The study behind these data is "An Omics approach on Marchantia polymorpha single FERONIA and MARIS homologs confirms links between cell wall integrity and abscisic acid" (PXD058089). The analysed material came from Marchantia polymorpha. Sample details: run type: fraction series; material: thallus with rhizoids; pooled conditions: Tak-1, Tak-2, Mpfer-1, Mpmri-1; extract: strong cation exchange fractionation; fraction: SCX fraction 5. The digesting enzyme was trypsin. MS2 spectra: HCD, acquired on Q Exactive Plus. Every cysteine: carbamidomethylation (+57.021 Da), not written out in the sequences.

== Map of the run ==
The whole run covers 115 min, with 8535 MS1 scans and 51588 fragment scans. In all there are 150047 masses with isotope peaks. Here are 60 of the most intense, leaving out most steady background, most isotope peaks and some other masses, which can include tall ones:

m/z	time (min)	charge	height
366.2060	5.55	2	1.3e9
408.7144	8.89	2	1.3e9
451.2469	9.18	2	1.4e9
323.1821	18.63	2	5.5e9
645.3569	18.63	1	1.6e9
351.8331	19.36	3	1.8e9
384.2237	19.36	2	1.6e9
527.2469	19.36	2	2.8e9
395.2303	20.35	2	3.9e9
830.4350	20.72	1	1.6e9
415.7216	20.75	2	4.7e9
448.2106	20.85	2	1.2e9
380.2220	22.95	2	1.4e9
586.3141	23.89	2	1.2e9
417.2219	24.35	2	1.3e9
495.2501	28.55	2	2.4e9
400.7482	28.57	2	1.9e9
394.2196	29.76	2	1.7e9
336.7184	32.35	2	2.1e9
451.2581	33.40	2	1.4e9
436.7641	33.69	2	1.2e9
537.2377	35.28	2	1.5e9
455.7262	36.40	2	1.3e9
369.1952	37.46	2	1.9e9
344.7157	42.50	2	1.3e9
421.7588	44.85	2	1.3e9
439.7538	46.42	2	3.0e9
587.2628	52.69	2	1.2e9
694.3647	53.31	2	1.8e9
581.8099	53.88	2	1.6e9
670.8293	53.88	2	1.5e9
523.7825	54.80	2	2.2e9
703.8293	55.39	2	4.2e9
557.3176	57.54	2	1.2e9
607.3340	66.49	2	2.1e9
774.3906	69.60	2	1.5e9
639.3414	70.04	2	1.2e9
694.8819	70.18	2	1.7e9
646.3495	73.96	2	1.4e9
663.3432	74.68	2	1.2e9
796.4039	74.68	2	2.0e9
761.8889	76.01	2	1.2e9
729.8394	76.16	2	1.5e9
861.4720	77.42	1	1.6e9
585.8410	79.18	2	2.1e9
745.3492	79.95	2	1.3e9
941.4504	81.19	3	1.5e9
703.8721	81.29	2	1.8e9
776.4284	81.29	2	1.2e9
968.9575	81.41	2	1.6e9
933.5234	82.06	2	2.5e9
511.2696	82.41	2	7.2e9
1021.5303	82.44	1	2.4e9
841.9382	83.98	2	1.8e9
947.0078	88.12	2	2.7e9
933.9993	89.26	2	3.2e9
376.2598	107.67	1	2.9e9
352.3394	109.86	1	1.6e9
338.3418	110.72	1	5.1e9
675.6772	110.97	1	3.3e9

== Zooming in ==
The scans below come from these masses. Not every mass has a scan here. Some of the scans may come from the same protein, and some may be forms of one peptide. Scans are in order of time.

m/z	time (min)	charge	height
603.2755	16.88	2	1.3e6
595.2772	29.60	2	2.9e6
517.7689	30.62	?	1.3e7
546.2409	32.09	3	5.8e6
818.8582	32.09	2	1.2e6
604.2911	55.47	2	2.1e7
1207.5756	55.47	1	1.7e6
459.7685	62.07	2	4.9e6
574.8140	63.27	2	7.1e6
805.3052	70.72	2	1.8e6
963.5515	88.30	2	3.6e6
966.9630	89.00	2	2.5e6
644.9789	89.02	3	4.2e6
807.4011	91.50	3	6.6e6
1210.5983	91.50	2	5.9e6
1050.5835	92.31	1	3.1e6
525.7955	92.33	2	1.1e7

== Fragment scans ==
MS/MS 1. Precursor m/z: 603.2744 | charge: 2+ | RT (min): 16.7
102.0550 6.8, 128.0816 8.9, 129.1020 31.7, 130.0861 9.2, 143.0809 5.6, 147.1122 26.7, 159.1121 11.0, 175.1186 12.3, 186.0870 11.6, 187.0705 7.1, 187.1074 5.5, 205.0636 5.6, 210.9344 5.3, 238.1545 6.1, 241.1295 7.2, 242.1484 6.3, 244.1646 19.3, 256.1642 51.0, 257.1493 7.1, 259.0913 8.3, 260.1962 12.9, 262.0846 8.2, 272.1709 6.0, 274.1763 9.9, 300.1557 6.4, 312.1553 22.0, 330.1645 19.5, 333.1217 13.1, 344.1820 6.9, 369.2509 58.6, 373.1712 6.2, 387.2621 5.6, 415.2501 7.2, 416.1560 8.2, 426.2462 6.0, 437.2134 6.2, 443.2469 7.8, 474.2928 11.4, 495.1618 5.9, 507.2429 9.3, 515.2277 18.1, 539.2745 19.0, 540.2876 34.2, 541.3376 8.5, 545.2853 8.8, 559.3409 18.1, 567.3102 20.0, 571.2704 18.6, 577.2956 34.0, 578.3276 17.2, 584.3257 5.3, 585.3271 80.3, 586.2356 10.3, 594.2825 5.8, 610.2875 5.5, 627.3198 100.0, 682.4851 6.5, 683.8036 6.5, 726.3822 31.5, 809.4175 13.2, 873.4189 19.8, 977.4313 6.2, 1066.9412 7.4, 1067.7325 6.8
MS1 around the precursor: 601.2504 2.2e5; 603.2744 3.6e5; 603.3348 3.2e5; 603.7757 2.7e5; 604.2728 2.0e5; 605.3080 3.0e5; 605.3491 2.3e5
Matched peaks: 175.1186 (y1+); 272.1709 (y2+); 426.2462 (y4+); 540.2876 (y6+); 627.3198 (y7+); 726.3822 (y8+); 873.4189 (y9+); 437.2134 (y9++); 186.0870 (b3+); 333.1217 (b4+); 610.2875 (y7-NH3+); 416.1560 (b5-CH4SO+); 515.2277 (b6-CH4SO+); 571.2704 (p-CH4SO++); 262.0846 (GGM[+15.9949] internal)
Candidates, best first:
1) AGGM[+15.9949]M[+15.9949]VSGGGPPR: 0.99

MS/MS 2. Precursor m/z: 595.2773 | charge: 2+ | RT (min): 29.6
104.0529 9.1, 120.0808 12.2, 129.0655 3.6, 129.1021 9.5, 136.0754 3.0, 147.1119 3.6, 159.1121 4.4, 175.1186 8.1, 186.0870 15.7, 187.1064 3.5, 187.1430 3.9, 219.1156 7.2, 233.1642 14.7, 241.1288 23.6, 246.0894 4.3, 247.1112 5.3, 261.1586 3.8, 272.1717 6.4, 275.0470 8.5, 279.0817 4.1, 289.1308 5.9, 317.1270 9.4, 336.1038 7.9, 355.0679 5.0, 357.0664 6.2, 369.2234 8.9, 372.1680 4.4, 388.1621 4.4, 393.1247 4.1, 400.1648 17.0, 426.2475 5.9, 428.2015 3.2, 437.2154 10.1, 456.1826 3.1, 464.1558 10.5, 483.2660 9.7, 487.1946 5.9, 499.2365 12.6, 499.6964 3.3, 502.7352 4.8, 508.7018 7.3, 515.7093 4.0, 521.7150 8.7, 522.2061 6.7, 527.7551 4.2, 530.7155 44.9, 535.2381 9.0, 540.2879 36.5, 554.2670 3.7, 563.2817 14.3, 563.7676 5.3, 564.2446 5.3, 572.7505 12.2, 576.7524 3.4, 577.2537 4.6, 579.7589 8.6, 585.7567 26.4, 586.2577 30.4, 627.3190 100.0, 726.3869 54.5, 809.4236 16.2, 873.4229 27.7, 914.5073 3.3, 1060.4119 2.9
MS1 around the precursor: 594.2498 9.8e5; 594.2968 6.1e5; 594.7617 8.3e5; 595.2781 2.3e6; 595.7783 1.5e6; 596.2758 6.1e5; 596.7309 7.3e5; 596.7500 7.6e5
Against scan 1, this peptide measures about 15.99 Da lighter. The peaks in common include that scan's y1+, y2+, y4+, y6+, y7+, y8+, y9+ and y9++. Moved by the same mass: scan 1's b4+ to 317.1270.
Matched peaks: 175.1186 (y1+); 272.1717 (y2+); 369.2234 (y3+); 426.2475 (y4+); 483.2660 (y5+); 540.2879 (y6+); 627.3190 (y7+); 726.3869 (y8+); 873.4229 (y9+); 437.2154 (y9++); 502.7352 (y10++); 129.0655 (b2+); 186.0870 (b3+); 317.1270 (b4+); 809.4236 (y9-CH4SO+); 400.1648 (b5-CH4SO+); 289.1308 (a4+); 159.1121 (VS-CO internal); 187.1064 (VS internal); 219.1156 (M[+15.9949]V-CO internal); 246.0894 (GGM internal); 247.1112 (M[+15.9949]V internal); 279.0817 (MM[+15.9949] internal); 336.1038 (GMM[+15.9949] internal); 393.1247 (GGMM[+15.9949] internal); 104.0529 (immonium M)
Candidates, best first:
1) AGGMM[+15.9949]VSGGGPPR: 0.99

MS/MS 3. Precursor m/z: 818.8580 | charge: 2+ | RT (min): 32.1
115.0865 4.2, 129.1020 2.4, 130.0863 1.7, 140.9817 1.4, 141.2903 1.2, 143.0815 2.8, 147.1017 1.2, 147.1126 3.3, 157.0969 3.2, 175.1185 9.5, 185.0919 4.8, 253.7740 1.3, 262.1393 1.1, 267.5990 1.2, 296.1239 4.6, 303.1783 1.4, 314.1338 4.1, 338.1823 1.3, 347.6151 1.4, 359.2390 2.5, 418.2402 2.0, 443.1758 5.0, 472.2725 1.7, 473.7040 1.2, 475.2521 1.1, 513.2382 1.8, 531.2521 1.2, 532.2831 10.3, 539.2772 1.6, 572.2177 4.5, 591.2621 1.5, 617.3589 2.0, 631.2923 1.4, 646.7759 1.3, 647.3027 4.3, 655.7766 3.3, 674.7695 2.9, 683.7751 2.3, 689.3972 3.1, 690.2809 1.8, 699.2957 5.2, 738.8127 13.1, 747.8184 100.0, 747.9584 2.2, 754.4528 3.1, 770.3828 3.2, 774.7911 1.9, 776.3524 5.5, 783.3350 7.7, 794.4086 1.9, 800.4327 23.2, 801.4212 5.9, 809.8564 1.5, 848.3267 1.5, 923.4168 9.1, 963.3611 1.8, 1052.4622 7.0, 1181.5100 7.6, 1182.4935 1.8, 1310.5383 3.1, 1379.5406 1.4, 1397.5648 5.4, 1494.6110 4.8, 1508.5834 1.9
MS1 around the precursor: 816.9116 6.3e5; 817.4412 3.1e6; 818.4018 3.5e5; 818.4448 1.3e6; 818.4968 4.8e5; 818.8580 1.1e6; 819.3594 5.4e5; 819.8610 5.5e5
Matched peaks: 147.1126 (y1+); 262.1393 (y2+); 418.2402 (y3+); 532.2831 (y4+); 647.3027 (y5+); 776.3524 (y6+); 923.4168 (y7+); 1052.4622 (y8+); 1181.5100 (y9+); 591.2621 (y9++); 1310.5383 (y10+); 655.7766 (y10++); 1397.5648 (y11+); 699.2957 (y11++); 1494.6110 (y12+); 747.8184 (y12++); 783.3350 (y13++); 143.0815 (b2+); 129.1020 (y1-H2O+); 130.0863 (y1-NH3+); 646.7759 (y10-H2O++); 690.2809 (y11-H2O++); 738.8127 (y12-H2O++); 115.0865 (a2+); 809.8564 (p-H2O++); 157.0969 (PS-CO internal); 185.0919 (PS internal); 296.1239 (PSE-H2O internal); 314.1338 (PSE internal); 443.1758 (PSEE internal); 572.2177 (PSEEE internal)
Candidates, best first:
1) AAPSEEEFEDNRDK: 0.99

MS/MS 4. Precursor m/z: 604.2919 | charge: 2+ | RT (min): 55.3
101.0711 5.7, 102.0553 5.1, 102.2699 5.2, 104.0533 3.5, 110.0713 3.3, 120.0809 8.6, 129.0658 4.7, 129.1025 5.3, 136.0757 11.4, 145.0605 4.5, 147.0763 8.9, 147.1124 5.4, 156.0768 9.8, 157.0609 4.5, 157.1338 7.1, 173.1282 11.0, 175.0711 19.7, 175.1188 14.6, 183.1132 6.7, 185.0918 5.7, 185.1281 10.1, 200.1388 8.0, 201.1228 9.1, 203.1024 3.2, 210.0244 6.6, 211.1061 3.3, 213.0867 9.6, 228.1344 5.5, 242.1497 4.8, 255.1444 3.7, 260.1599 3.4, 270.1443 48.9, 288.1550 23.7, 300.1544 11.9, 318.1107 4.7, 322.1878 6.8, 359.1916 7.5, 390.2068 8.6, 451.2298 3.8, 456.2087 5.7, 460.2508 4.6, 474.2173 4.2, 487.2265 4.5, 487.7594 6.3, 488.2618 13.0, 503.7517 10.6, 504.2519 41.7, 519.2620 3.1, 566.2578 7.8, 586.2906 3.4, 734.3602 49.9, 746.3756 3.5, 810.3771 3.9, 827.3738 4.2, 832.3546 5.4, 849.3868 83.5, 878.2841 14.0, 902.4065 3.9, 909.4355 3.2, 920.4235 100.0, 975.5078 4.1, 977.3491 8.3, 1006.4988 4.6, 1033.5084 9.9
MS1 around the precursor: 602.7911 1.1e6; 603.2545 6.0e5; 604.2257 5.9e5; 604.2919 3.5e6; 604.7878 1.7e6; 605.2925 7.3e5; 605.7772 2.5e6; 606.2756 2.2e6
Matched peaks: 175.1188 (y1+); 390.2068 (y4+); 504.2519 (y5+); 734.3602 (y7+); 849.3868 (y8+); 920.4235 (y9+); 1033.5084 (y10+); 175.0711 (b2+); 288.1550 (b3+); 359.1916 (b4+); 474.2173 (b5+); 487.2265 (y5-NH3+); 586.2906 (y6-NH3+); 832.3546 (y8-NH3+); 157.0609 (b2-H2O+); 270.1443 (b3-H2O+); 456.2087 (b5-H2O+); 147.0763 (a2+); 260.1599 (a3+); 157.1338 (IA-CO internal); 173.1282 (SI-CO internal); 183.1132 (SI-H2O internal); 185.1281 (IA internal); 201.1228 (SI internal); 300.1544 (IAD internal); 318.1107 (ADM internal); 104.0533 (immonium M)
Candidates, best first:
1) SSIADMVNTGGR: 0.99

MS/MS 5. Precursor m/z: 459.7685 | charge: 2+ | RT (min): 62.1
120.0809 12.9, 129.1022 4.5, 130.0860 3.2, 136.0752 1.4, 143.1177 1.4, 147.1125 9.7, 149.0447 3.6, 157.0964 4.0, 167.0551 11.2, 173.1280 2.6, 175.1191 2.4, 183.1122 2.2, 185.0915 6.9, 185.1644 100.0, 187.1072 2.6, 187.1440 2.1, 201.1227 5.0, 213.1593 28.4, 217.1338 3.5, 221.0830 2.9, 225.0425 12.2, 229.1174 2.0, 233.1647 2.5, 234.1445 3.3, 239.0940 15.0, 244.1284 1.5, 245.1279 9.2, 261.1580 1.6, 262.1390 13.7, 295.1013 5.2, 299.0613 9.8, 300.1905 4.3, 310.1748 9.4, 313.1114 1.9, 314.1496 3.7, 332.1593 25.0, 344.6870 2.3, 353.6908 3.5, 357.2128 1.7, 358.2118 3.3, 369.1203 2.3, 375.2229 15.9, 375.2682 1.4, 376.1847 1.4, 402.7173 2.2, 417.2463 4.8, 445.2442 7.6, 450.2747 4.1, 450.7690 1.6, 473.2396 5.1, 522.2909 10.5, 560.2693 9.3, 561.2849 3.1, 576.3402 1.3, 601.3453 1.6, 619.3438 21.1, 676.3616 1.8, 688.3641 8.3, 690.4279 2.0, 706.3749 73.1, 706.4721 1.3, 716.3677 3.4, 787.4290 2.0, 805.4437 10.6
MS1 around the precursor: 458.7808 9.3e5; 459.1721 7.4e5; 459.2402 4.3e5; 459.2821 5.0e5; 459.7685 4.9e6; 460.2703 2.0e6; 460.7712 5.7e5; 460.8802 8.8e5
Matched peaks: 147.1125 (y1+); 262.1390 (y2+); 375.2229 (y3+); 522.2909 (y4+); 619.3438 (y5+); 310.1748 (y5++); 706.3749 (y6+); 353.6908 (y6++); 805.4437 (y7+); 213.1593 (b2+); 300.1905 (b3+); 129.1022 (y1-H2O+); 130.0860 (y1-NH3+); 244.1284 (y2-H2O+); 357.2128 (y3-H2O+); 688.3641 (y6-H2O+); 344.6870 (y6-H2O++); 787.4290 (y7-H2O+); 185.1644 (a2+); 157.0964 (SP-CO internal); 185.0915 (SP internal); 187.1072 (VS internal); 201.1227 (ID-CO internal); 217.1338 (PF-CO internal); 229.1174 (ID internal); 233.1647 (FI-CO internal); 245.1279 (PF internal); 261.1580 (FI internal); 314.1496 (SPF-H2O internal); 332.1593 (SPF internal); 358.2118 (PFI internal); 376.1847 (FID internal); 445.2442 (SPFI internal); 473.2396 (PFID internal); 120.0809 (immonium F)
Candidates, best first:
1) LVSPFIDK: 0.99

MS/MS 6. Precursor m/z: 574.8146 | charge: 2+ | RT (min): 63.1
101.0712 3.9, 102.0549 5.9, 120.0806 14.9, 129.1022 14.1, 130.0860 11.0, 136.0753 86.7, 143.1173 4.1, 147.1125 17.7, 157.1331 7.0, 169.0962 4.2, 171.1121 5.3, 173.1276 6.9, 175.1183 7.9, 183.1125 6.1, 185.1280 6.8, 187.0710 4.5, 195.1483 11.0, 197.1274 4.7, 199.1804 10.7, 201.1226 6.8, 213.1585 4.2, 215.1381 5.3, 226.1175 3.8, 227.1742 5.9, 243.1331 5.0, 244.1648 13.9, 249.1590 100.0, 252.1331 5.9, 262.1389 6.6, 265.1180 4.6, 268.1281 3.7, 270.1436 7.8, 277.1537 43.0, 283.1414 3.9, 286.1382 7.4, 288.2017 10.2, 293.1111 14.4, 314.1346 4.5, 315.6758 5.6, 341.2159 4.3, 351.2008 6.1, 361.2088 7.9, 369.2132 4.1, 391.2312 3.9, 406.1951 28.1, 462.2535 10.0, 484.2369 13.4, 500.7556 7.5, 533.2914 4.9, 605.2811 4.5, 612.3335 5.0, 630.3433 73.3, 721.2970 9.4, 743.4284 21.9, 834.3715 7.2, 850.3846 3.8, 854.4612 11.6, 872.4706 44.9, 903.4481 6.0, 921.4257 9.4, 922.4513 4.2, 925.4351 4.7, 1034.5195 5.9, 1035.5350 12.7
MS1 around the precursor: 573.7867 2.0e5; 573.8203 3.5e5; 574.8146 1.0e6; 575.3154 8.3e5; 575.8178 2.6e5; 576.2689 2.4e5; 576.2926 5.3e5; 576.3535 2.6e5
Matched peaks: 147.1125 (y1+); 262.1389 (y2+); 361.2088 (y3+); 462.2535 (y4+); 533.2914 (y5+); 630.3433 (y6+); 315.6758 (y6++); 743.4284 (y7+); 872.4706 (y8+); 1035.5350 (y9+); 277.1537 (b2+); 406.1951 (b3+); 129.1022 (y1-H2O+); 130.0860 (y1-NH3+); 612.3335 (y6-H2O+); 854.4612 (y8-H2O+); 249.1590 (a2+); 169.0962 (PA internal); 173.1276 (TV-CO internal); 183.1125 (TV-H2O internal); 201.1226 (TV internal); 215.1381 (EL-CO internal); 243.1331 (EL internal); 252.1331 (PAT-H2O internal); 265.1180 (YE-CO internal); 270.1436 (PAT internal); 293.1111 (YE internal); 369.2132 (PATV internal); 484.2369 (PATVD internal); 102.0549 (immonium E); 136.0753 (immonium Y)
Candidates, best first:
1) LYELPATVDK: 0.99

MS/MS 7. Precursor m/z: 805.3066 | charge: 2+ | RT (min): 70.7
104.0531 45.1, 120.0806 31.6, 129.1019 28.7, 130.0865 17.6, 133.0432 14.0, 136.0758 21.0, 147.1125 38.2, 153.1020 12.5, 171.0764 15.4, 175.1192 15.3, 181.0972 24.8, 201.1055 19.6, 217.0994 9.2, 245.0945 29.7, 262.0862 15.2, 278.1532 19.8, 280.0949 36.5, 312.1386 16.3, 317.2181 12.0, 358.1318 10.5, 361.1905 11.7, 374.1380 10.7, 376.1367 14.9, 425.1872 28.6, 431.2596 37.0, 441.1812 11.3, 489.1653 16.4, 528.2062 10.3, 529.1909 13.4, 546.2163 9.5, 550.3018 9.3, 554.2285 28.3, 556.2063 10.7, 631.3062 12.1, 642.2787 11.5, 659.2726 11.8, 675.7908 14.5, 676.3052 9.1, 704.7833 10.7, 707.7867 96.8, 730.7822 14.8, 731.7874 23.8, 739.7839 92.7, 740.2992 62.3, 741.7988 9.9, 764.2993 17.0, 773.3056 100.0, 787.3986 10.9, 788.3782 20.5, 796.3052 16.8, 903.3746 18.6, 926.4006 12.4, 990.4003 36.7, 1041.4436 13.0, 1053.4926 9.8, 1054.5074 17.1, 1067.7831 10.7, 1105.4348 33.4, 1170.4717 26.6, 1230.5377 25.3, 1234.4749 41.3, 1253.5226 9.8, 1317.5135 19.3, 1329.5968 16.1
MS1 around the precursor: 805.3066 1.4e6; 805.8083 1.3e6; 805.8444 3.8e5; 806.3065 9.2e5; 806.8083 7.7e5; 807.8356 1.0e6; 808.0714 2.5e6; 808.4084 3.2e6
Matched peaks: 147.1125 (y1+); 278.1532 (y2+); 425.1872 (y3+); 554.2285 (y4+); 740.2992 (y5+); 903.3746 (y6+); 990.4003 (y7+); 1105.4348 (y8+); 1234.4749 (y9+); 731.7874 (y11++); 245.0945 (b2+); 376.1367 (b3+); 129.1019 (y1-H2O+); 130.0865 (y1-NH3+); 361.1905 (y3-CH4SO+); 926.4006 (y7-CH4SO+); 1170.4717 (y9-CH4SO+); 181.0972 (b2-CH4SO+); 312.1386 (b3-CH4SO+); 441.1812 (b4-CH4SO+); 556.2063 (b5-CH4SO+); 217.0994 (a2+); 773.3056 (p-CH4SO++); 796.3052 (p-H2O++); 104.0531 (immonium M); 136.0758 (immonium Y)
Candidates, best first:
1) M[+15.9949]PMEDSYWEM[+15.9949]MK: 0.85
2) MPM[+15.9949]EDSYWEM[+15.9949]MK: 0.10

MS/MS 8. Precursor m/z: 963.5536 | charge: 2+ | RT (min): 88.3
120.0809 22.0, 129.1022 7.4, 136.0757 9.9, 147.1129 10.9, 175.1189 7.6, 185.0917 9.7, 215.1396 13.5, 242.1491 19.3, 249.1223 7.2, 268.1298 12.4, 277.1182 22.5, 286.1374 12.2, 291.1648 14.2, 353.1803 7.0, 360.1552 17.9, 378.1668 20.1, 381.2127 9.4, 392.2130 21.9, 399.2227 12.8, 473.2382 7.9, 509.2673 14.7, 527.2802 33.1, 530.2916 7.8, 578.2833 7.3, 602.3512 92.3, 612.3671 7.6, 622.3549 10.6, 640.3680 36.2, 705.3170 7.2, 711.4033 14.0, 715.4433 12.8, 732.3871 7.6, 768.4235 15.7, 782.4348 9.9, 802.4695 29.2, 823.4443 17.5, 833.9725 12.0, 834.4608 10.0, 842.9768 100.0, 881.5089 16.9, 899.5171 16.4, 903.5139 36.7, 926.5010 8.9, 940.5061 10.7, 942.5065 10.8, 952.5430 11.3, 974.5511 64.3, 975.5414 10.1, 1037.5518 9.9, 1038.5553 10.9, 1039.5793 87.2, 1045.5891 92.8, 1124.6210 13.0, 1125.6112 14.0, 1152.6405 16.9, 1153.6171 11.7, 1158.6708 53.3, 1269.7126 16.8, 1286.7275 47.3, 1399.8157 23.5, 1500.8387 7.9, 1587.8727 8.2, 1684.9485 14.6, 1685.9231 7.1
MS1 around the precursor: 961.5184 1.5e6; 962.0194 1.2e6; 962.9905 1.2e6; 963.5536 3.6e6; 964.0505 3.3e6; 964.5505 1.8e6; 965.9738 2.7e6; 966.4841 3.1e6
Matched peaks: 147.1129 (y1+); 291.1648 (y3+); 392.2130 (y4+); 602.3512 (y6+); 802.4695 (y8+); 903.5139 (y9+); 974.5511 (y10+); 1045.5891 (y11+); 1158.6708 (y12+); 1286.7275 (y13+); 1399.8157 (y14+); 1684.9485 (y17+); 842.9768 (y17++); 899.5171 (y18++); 242.1491 (b3+); 527.2802 (b6+); 640.3680 (b7+); 768.4235 (b8+); 881.5089 (b9+); 952.5430 (b10+); 1124.6210 (b12+); 129.1022 (y1-H2O+); 1269.7126 (y13-NH3+); 833.9725 (y17-H2O++); 834.4608 (y17-NH3++); 509.2673 (b6-H2O+); 622.3549 (b7-H2O+); 612.3671 (a7+); 185.0917 (PS internal); 215.1396 (TL internal); 268.1298 (PST-H2O internal); 286.1374 (PST internal); 399.2227 (LPST internal)
Candidates, best first:
1) GALPSTLQLAATSLPITGSK: 0.99

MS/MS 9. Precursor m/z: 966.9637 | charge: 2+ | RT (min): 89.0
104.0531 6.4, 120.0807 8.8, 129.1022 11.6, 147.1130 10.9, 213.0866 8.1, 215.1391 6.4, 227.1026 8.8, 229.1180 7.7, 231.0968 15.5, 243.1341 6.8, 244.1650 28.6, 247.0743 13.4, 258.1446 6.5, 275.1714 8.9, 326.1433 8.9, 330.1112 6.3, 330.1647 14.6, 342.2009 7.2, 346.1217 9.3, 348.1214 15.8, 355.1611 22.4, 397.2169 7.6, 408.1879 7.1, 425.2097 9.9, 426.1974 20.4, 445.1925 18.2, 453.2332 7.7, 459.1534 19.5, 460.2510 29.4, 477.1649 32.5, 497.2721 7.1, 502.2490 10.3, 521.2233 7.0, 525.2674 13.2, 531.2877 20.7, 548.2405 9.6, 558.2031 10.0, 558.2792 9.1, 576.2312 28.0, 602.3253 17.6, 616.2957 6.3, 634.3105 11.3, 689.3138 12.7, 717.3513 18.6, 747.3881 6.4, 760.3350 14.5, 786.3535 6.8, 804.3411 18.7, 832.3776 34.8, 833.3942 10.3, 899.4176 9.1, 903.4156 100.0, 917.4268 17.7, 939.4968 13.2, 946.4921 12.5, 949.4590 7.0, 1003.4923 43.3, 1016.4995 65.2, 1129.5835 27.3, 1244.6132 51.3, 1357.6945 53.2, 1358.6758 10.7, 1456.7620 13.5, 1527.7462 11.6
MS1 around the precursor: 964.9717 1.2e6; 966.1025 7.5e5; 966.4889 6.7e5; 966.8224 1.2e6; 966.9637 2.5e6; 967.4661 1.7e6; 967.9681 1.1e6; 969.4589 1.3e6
Matched peaks: 147.1130 (y1+); 275.1714 (y2+); 460.2510 (y4+); 531.2877 (y5+); 602.3253 (y6+); 717.3513 (y7+); 832.3776 (y8+); 903.4156 (y9+); 1016.4995 (y10+); 1129.5835 (y11+); 1244.6132 (y12+); 1357.6945 (y13+); 1456.7620 (y14+); 247.0743 (b2+); 348.1214 (b3+); 477.1649 (b4+); 576.2312 (b5+); 689.3138 (b6+); 804.3411 (b7+); 917.4268 (b8+); 129.1022 (y1-H2O+); 258.1446 (y2-NH3+); 330.1112 (b3-H2O+); 459.1534 (b4-H2O+); 899.4176 (b8-H2O+); 548.2405 (a5+); 213.0866 (TE-H2O internal); 229.1180 (EV internal); 231.0968 (TE internal); 330.1647 (TEV internal); 342.2009 (EVL internal); 346.1217 (DTE internal); 445.1925 (DTEV internal); 104.0531 (immonium M)
Candidates, best first:
1) MDTEVLDLIADDAAGQQK: 0.99

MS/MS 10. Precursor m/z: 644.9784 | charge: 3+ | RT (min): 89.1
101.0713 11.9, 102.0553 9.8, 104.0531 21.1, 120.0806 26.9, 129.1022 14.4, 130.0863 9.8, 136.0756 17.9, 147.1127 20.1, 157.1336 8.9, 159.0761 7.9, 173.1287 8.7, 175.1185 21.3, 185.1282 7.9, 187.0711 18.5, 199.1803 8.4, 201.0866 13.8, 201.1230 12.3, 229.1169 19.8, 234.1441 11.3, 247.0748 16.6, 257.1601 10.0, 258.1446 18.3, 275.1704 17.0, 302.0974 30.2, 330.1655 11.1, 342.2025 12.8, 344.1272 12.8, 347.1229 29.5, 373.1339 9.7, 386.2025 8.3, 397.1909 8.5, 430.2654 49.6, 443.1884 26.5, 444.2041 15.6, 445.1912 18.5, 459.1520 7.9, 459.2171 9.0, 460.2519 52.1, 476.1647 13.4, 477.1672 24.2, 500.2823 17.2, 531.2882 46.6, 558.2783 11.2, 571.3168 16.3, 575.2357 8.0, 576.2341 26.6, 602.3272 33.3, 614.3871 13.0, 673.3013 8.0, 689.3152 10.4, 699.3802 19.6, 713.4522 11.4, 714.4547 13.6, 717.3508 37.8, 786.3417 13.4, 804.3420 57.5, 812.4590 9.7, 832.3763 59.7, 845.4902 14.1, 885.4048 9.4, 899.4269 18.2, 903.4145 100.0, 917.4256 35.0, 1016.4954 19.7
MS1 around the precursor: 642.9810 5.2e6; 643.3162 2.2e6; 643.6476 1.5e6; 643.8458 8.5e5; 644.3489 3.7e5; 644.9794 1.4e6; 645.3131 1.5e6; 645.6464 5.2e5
Same neutral mass as scan 9, at another charge and at about the same time. The peaks in common include scan 9's y2+, y4+, y5+, y6+, y7+, y8+, y9+ and y10+.
Matched peaks: 147.1127 (y1+); 275.1704 (y2+); 460.2519 (y4+); 531.2882 (y5+); 602.3272 (y6+); 717.3508 (y7+); 832.3763 (y8+); 903.4145 (y9+); 1016.4954 (y10+); 247.0748 (b2+); 477.1672 (b4+); 576.2341 (b5+); 689.3152 (b6+); 804.3420 (b7+); 917.4256 (b8+); 129.1022 (y1-H2O+); 130.0863 (y1-NH3+); 257.1601 (y2-H2O+); 258.1446 (y2-NH3+); 386.2025 (y3-NH3+); 885.4048 (y9-H2O+); 459.1520 (b4-H2O+); 786.3417 (b7-H2O+); 157.1336 (IA-CO internal); 159.0761 (AD-CO internal); 185.1282 (IA internal); 187.0711 (AD internal); 201.1230 (EV-CO internal); 229.1169 (EV internal); 302.0974 (ADD internal); 330.1655 (TEV internal); 342.2025 (EVL internal); 373.1339 (ADDA internal); 445.1912 (DTEV internal); 101.0713 (immonium Q); 102.0553 (immonium E); 104.0531 (immonium M)
Candidates, best first:
1) MDTEVLDLIADDAAGQQK: 0.99

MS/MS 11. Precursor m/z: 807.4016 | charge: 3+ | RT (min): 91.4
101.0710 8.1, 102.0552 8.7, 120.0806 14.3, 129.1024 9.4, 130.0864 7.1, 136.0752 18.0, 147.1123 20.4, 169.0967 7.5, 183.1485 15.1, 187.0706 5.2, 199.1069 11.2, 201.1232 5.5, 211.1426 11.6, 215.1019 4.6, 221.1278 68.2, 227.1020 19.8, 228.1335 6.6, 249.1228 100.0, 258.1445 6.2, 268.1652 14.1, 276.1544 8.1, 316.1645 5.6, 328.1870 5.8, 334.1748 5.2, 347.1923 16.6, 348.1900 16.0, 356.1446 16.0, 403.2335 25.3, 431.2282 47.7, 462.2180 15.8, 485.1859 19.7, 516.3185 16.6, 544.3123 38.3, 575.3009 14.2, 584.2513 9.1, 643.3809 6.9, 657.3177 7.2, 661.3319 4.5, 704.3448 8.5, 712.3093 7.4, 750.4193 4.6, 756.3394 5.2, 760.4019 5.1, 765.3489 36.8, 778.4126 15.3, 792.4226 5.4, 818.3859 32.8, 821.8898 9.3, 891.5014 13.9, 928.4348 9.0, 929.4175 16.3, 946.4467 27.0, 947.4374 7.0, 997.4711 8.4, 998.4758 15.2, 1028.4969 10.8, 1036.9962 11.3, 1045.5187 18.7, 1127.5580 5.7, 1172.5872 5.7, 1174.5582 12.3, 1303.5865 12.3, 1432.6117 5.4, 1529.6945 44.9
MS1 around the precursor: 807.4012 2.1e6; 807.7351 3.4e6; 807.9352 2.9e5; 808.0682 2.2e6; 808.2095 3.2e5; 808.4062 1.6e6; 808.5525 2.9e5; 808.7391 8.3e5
Matched peaks: 147.1123 (y1+); 276.1544 (y2+); 347.1923 (y3+); 462.2180 (y4+); 575.3009 (y5+); 704.3448 (y6+); 818.3859 (y7+); 946.4467 (y8+); 1045.5187 (y9+); 1174.5582 (y10+); 1303.5865 (y11+); 1529.6945 (y13+); 765.3489 (y13++); 821.8898 (y14++); 1036.9962 (y18++); 249.1228 (b2+); 348.1900 (b3+); 778.4126 (b7+); 891.5014 (b8+); 129.1024 (y1-H2O+); 130.0864 (y1-NH3+); 258.1445 (y2-H2O+); 928.4348 (y8-H2O+); 929.4175 (y8-NH3+); 1028.4969 (y9-NH3+); 756.3394 (y13-H2O++); 760.4019 (b7-H2O+); 221.1278 (a2+); 750.4193 (a7+); 183.1485 (PL-CO internal); 187.0706 (DA internal); 199.1069 (PE-CO internal); 211.1426 (PL internal); 227.1020 (PE internal); 228.1335 (VQ internal); 268.1652 (PLG internal); 334.1748 (LGY internal); 356.1446 (PEE internal); 431.2282 (PLGY internal); 485.1859 (PEEE internal); 544.3123 (PLGYI internal); 584.2513 (PEEEV internal); 712.3093 (PEEEVQ internal); 101.0710 (immonium Q); 102.0552 (immonium E); 120.0806 (immonium F); 136.0752 (immonium Y)
Candidates, best first:
1) TFVPLGYIPEEEVQNELDAEK: 0.99

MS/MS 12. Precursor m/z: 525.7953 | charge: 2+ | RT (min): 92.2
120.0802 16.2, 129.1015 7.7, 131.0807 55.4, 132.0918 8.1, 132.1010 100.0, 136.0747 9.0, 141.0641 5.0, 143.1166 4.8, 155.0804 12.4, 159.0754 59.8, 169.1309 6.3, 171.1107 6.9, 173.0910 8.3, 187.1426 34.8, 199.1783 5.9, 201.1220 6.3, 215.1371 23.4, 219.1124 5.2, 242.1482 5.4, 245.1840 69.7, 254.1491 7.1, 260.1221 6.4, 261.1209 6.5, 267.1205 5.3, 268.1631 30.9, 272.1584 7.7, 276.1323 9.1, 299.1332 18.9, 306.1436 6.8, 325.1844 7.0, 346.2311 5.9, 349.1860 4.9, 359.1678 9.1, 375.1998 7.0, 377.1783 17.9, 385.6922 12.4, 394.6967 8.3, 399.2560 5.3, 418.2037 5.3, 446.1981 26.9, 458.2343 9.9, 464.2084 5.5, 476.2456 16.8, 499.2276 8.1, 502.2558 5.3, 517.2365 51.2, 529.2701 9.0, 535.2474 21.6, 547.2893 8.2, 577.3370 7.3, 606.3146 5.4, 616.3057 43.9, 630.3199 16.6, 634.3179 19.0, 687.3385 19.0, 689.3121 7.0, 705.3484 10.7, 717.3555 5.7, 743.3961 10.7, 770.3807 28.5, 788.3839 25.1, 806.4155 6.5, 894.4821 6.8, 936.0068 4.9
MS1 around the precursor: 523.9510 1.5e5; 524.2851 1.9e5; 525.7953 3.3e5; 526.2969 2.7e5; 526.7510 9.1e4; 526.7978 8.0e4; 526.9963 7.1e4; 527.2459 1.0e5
Matched peaks: 132.1010 (y1+); 245.1840 (y2+); 346.2311 (y3+); 159.0754 (b2+); 260.1221 (b3+); 464.2084 (b5+); 535.2474 (b6+); 634.3179 (b7+); 705.3484 (b8+); 399.2560 (y4-H2O+); 141.0641 (b2-H2O+); 299.1332 (b4-H2O+); 446.1981 (b5-H2O+); 517.2365 (b6-H2O+); 616.3057 (b7-H2O+); 687.3385 (b8-H2O+); 788.3839 (b9-H2O+); 131.0807 (a2+); 143.1166 (AV-CO internal); 155.0804 (AT-H2O internal); 171.1107 (AV internal); 173.0910 (AT internal); 187.1426 (TL-CO internal); 215.1371 (TL internal); 219.1124 (FA internal); 242.1482 (AVA internal); 254.1491 (VAT-H2O internal); 272.1584 (VAT internal); 276.1323 (GFA internal); 306.1436 (TGF internal); 375.1998 (GFAV internal); 377.1783 (ATGF internal); 120.0802 (immonium F)
Candidates, best first:
1) SATGFAVATLL: 0.99

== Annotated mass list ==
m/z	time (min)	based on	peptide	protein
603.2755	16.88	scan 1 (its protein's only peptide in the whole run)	AGGM[+15.9949]M[+15.9949]VSGGGPPR	Major facilitator superfamily (MFS) profile domain-containing protein (A0A176W9Q8) (rests on one peptide)
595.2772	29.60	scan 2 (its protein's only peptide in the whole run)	AGGMM[+15.9949]VSGGGPPR	Major facilitator superfamily (MFS) profile domain-containing protein (A0A176W9Q8) (rests on one peptide)
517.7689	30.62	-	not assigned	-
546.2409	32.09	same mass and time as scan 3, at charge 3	AAPSEEEFEDNRDK	RNA helicase (A0A176WQ92)
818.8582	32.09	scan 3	AAPSEEEFEDNRDK	RNA helicase (A0A176WQ92)
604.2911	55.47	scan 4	SSIADMVNTGGR	Cytosol aminopeptidase domain-containing protein (A0A176WSD8)
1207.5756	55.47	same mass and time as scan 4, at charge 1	SSIADMVNTGGR	Cytosol aminopeptidase domain-containing protein (A0A176WSD8)
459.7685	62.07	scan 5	LVSPFIDK	CRAL-TRIO domain-containing protein (A0A176W5Q4)
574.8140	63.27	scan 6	LYELPATVDK	Ribosome biogenesis regulatory protein (A0A176VYR5)
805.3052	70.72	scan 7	M[+15.9949]PMEDSYWEM[+15.9949]MK (site uncertain)	Cytosol aminopeptidase domain-containing protein (A0A176WSD8)
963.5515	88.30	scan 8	GALPSTLQLAATSLPITGSK	Ribosome biogenesis regulatory protein (A0A176VYR5)
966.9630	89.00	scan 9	MDTEVLDLIADDAAGQQK	RNA helicase (A0A176WQ92)
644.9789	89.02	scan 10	MDTEVLDLIADDAAGQQK	RNA helicase (A0A176WQ92)
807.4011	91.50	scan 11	TFVPLGYIPEEEVQNELDAEK	CRAL-TRIO domain-containing protein (A0A176W5Q4)
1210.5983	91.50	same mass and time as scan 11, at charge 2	TFVPLGYIPEEEVQNELDAEK	CRAL-TRIO domain-containing protein (A0A176W5Q4)
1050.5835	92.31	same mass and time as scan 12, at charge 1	SATGFAVATLL	Cytosol aminopeptidase domain-containing protein (A0A176WSD8)
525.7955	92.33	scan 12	SATGFAVATLL	Cytosol aminopeptidase domain-containing protein (A0A176WSD8)

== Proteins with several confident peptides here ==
- Scans 3, 9 and 10: 2 peptides of RNA helicase (AXG93_4735s1010, A0A176WQ92). These scans cover residues 381-394 and 620-637 of its 794 residues.
- Scans 4, 7 and 12: 3 peptides of Cytosol aminopeptidase domain-containing protein (AXG93_1154s2100, A0A176WSD8). These scans cover residues 745-768 and 805-815 of its 824 residues.
- Scans 5 and 11: 2 peptides of CRAL-TRIO domain-containing protein (AXG93_3309s1280, A0A176W5Q4). These scans cover residues 95-115 and 220-227 of its 286 residues.
- Scans 6 and 8: 2 peptides of Ribosome biogenesis regulatory protein (AXG93_4620s2170, A0A176VYR5). These scans cover residues 63-72 and 190-209 of its 378 residues.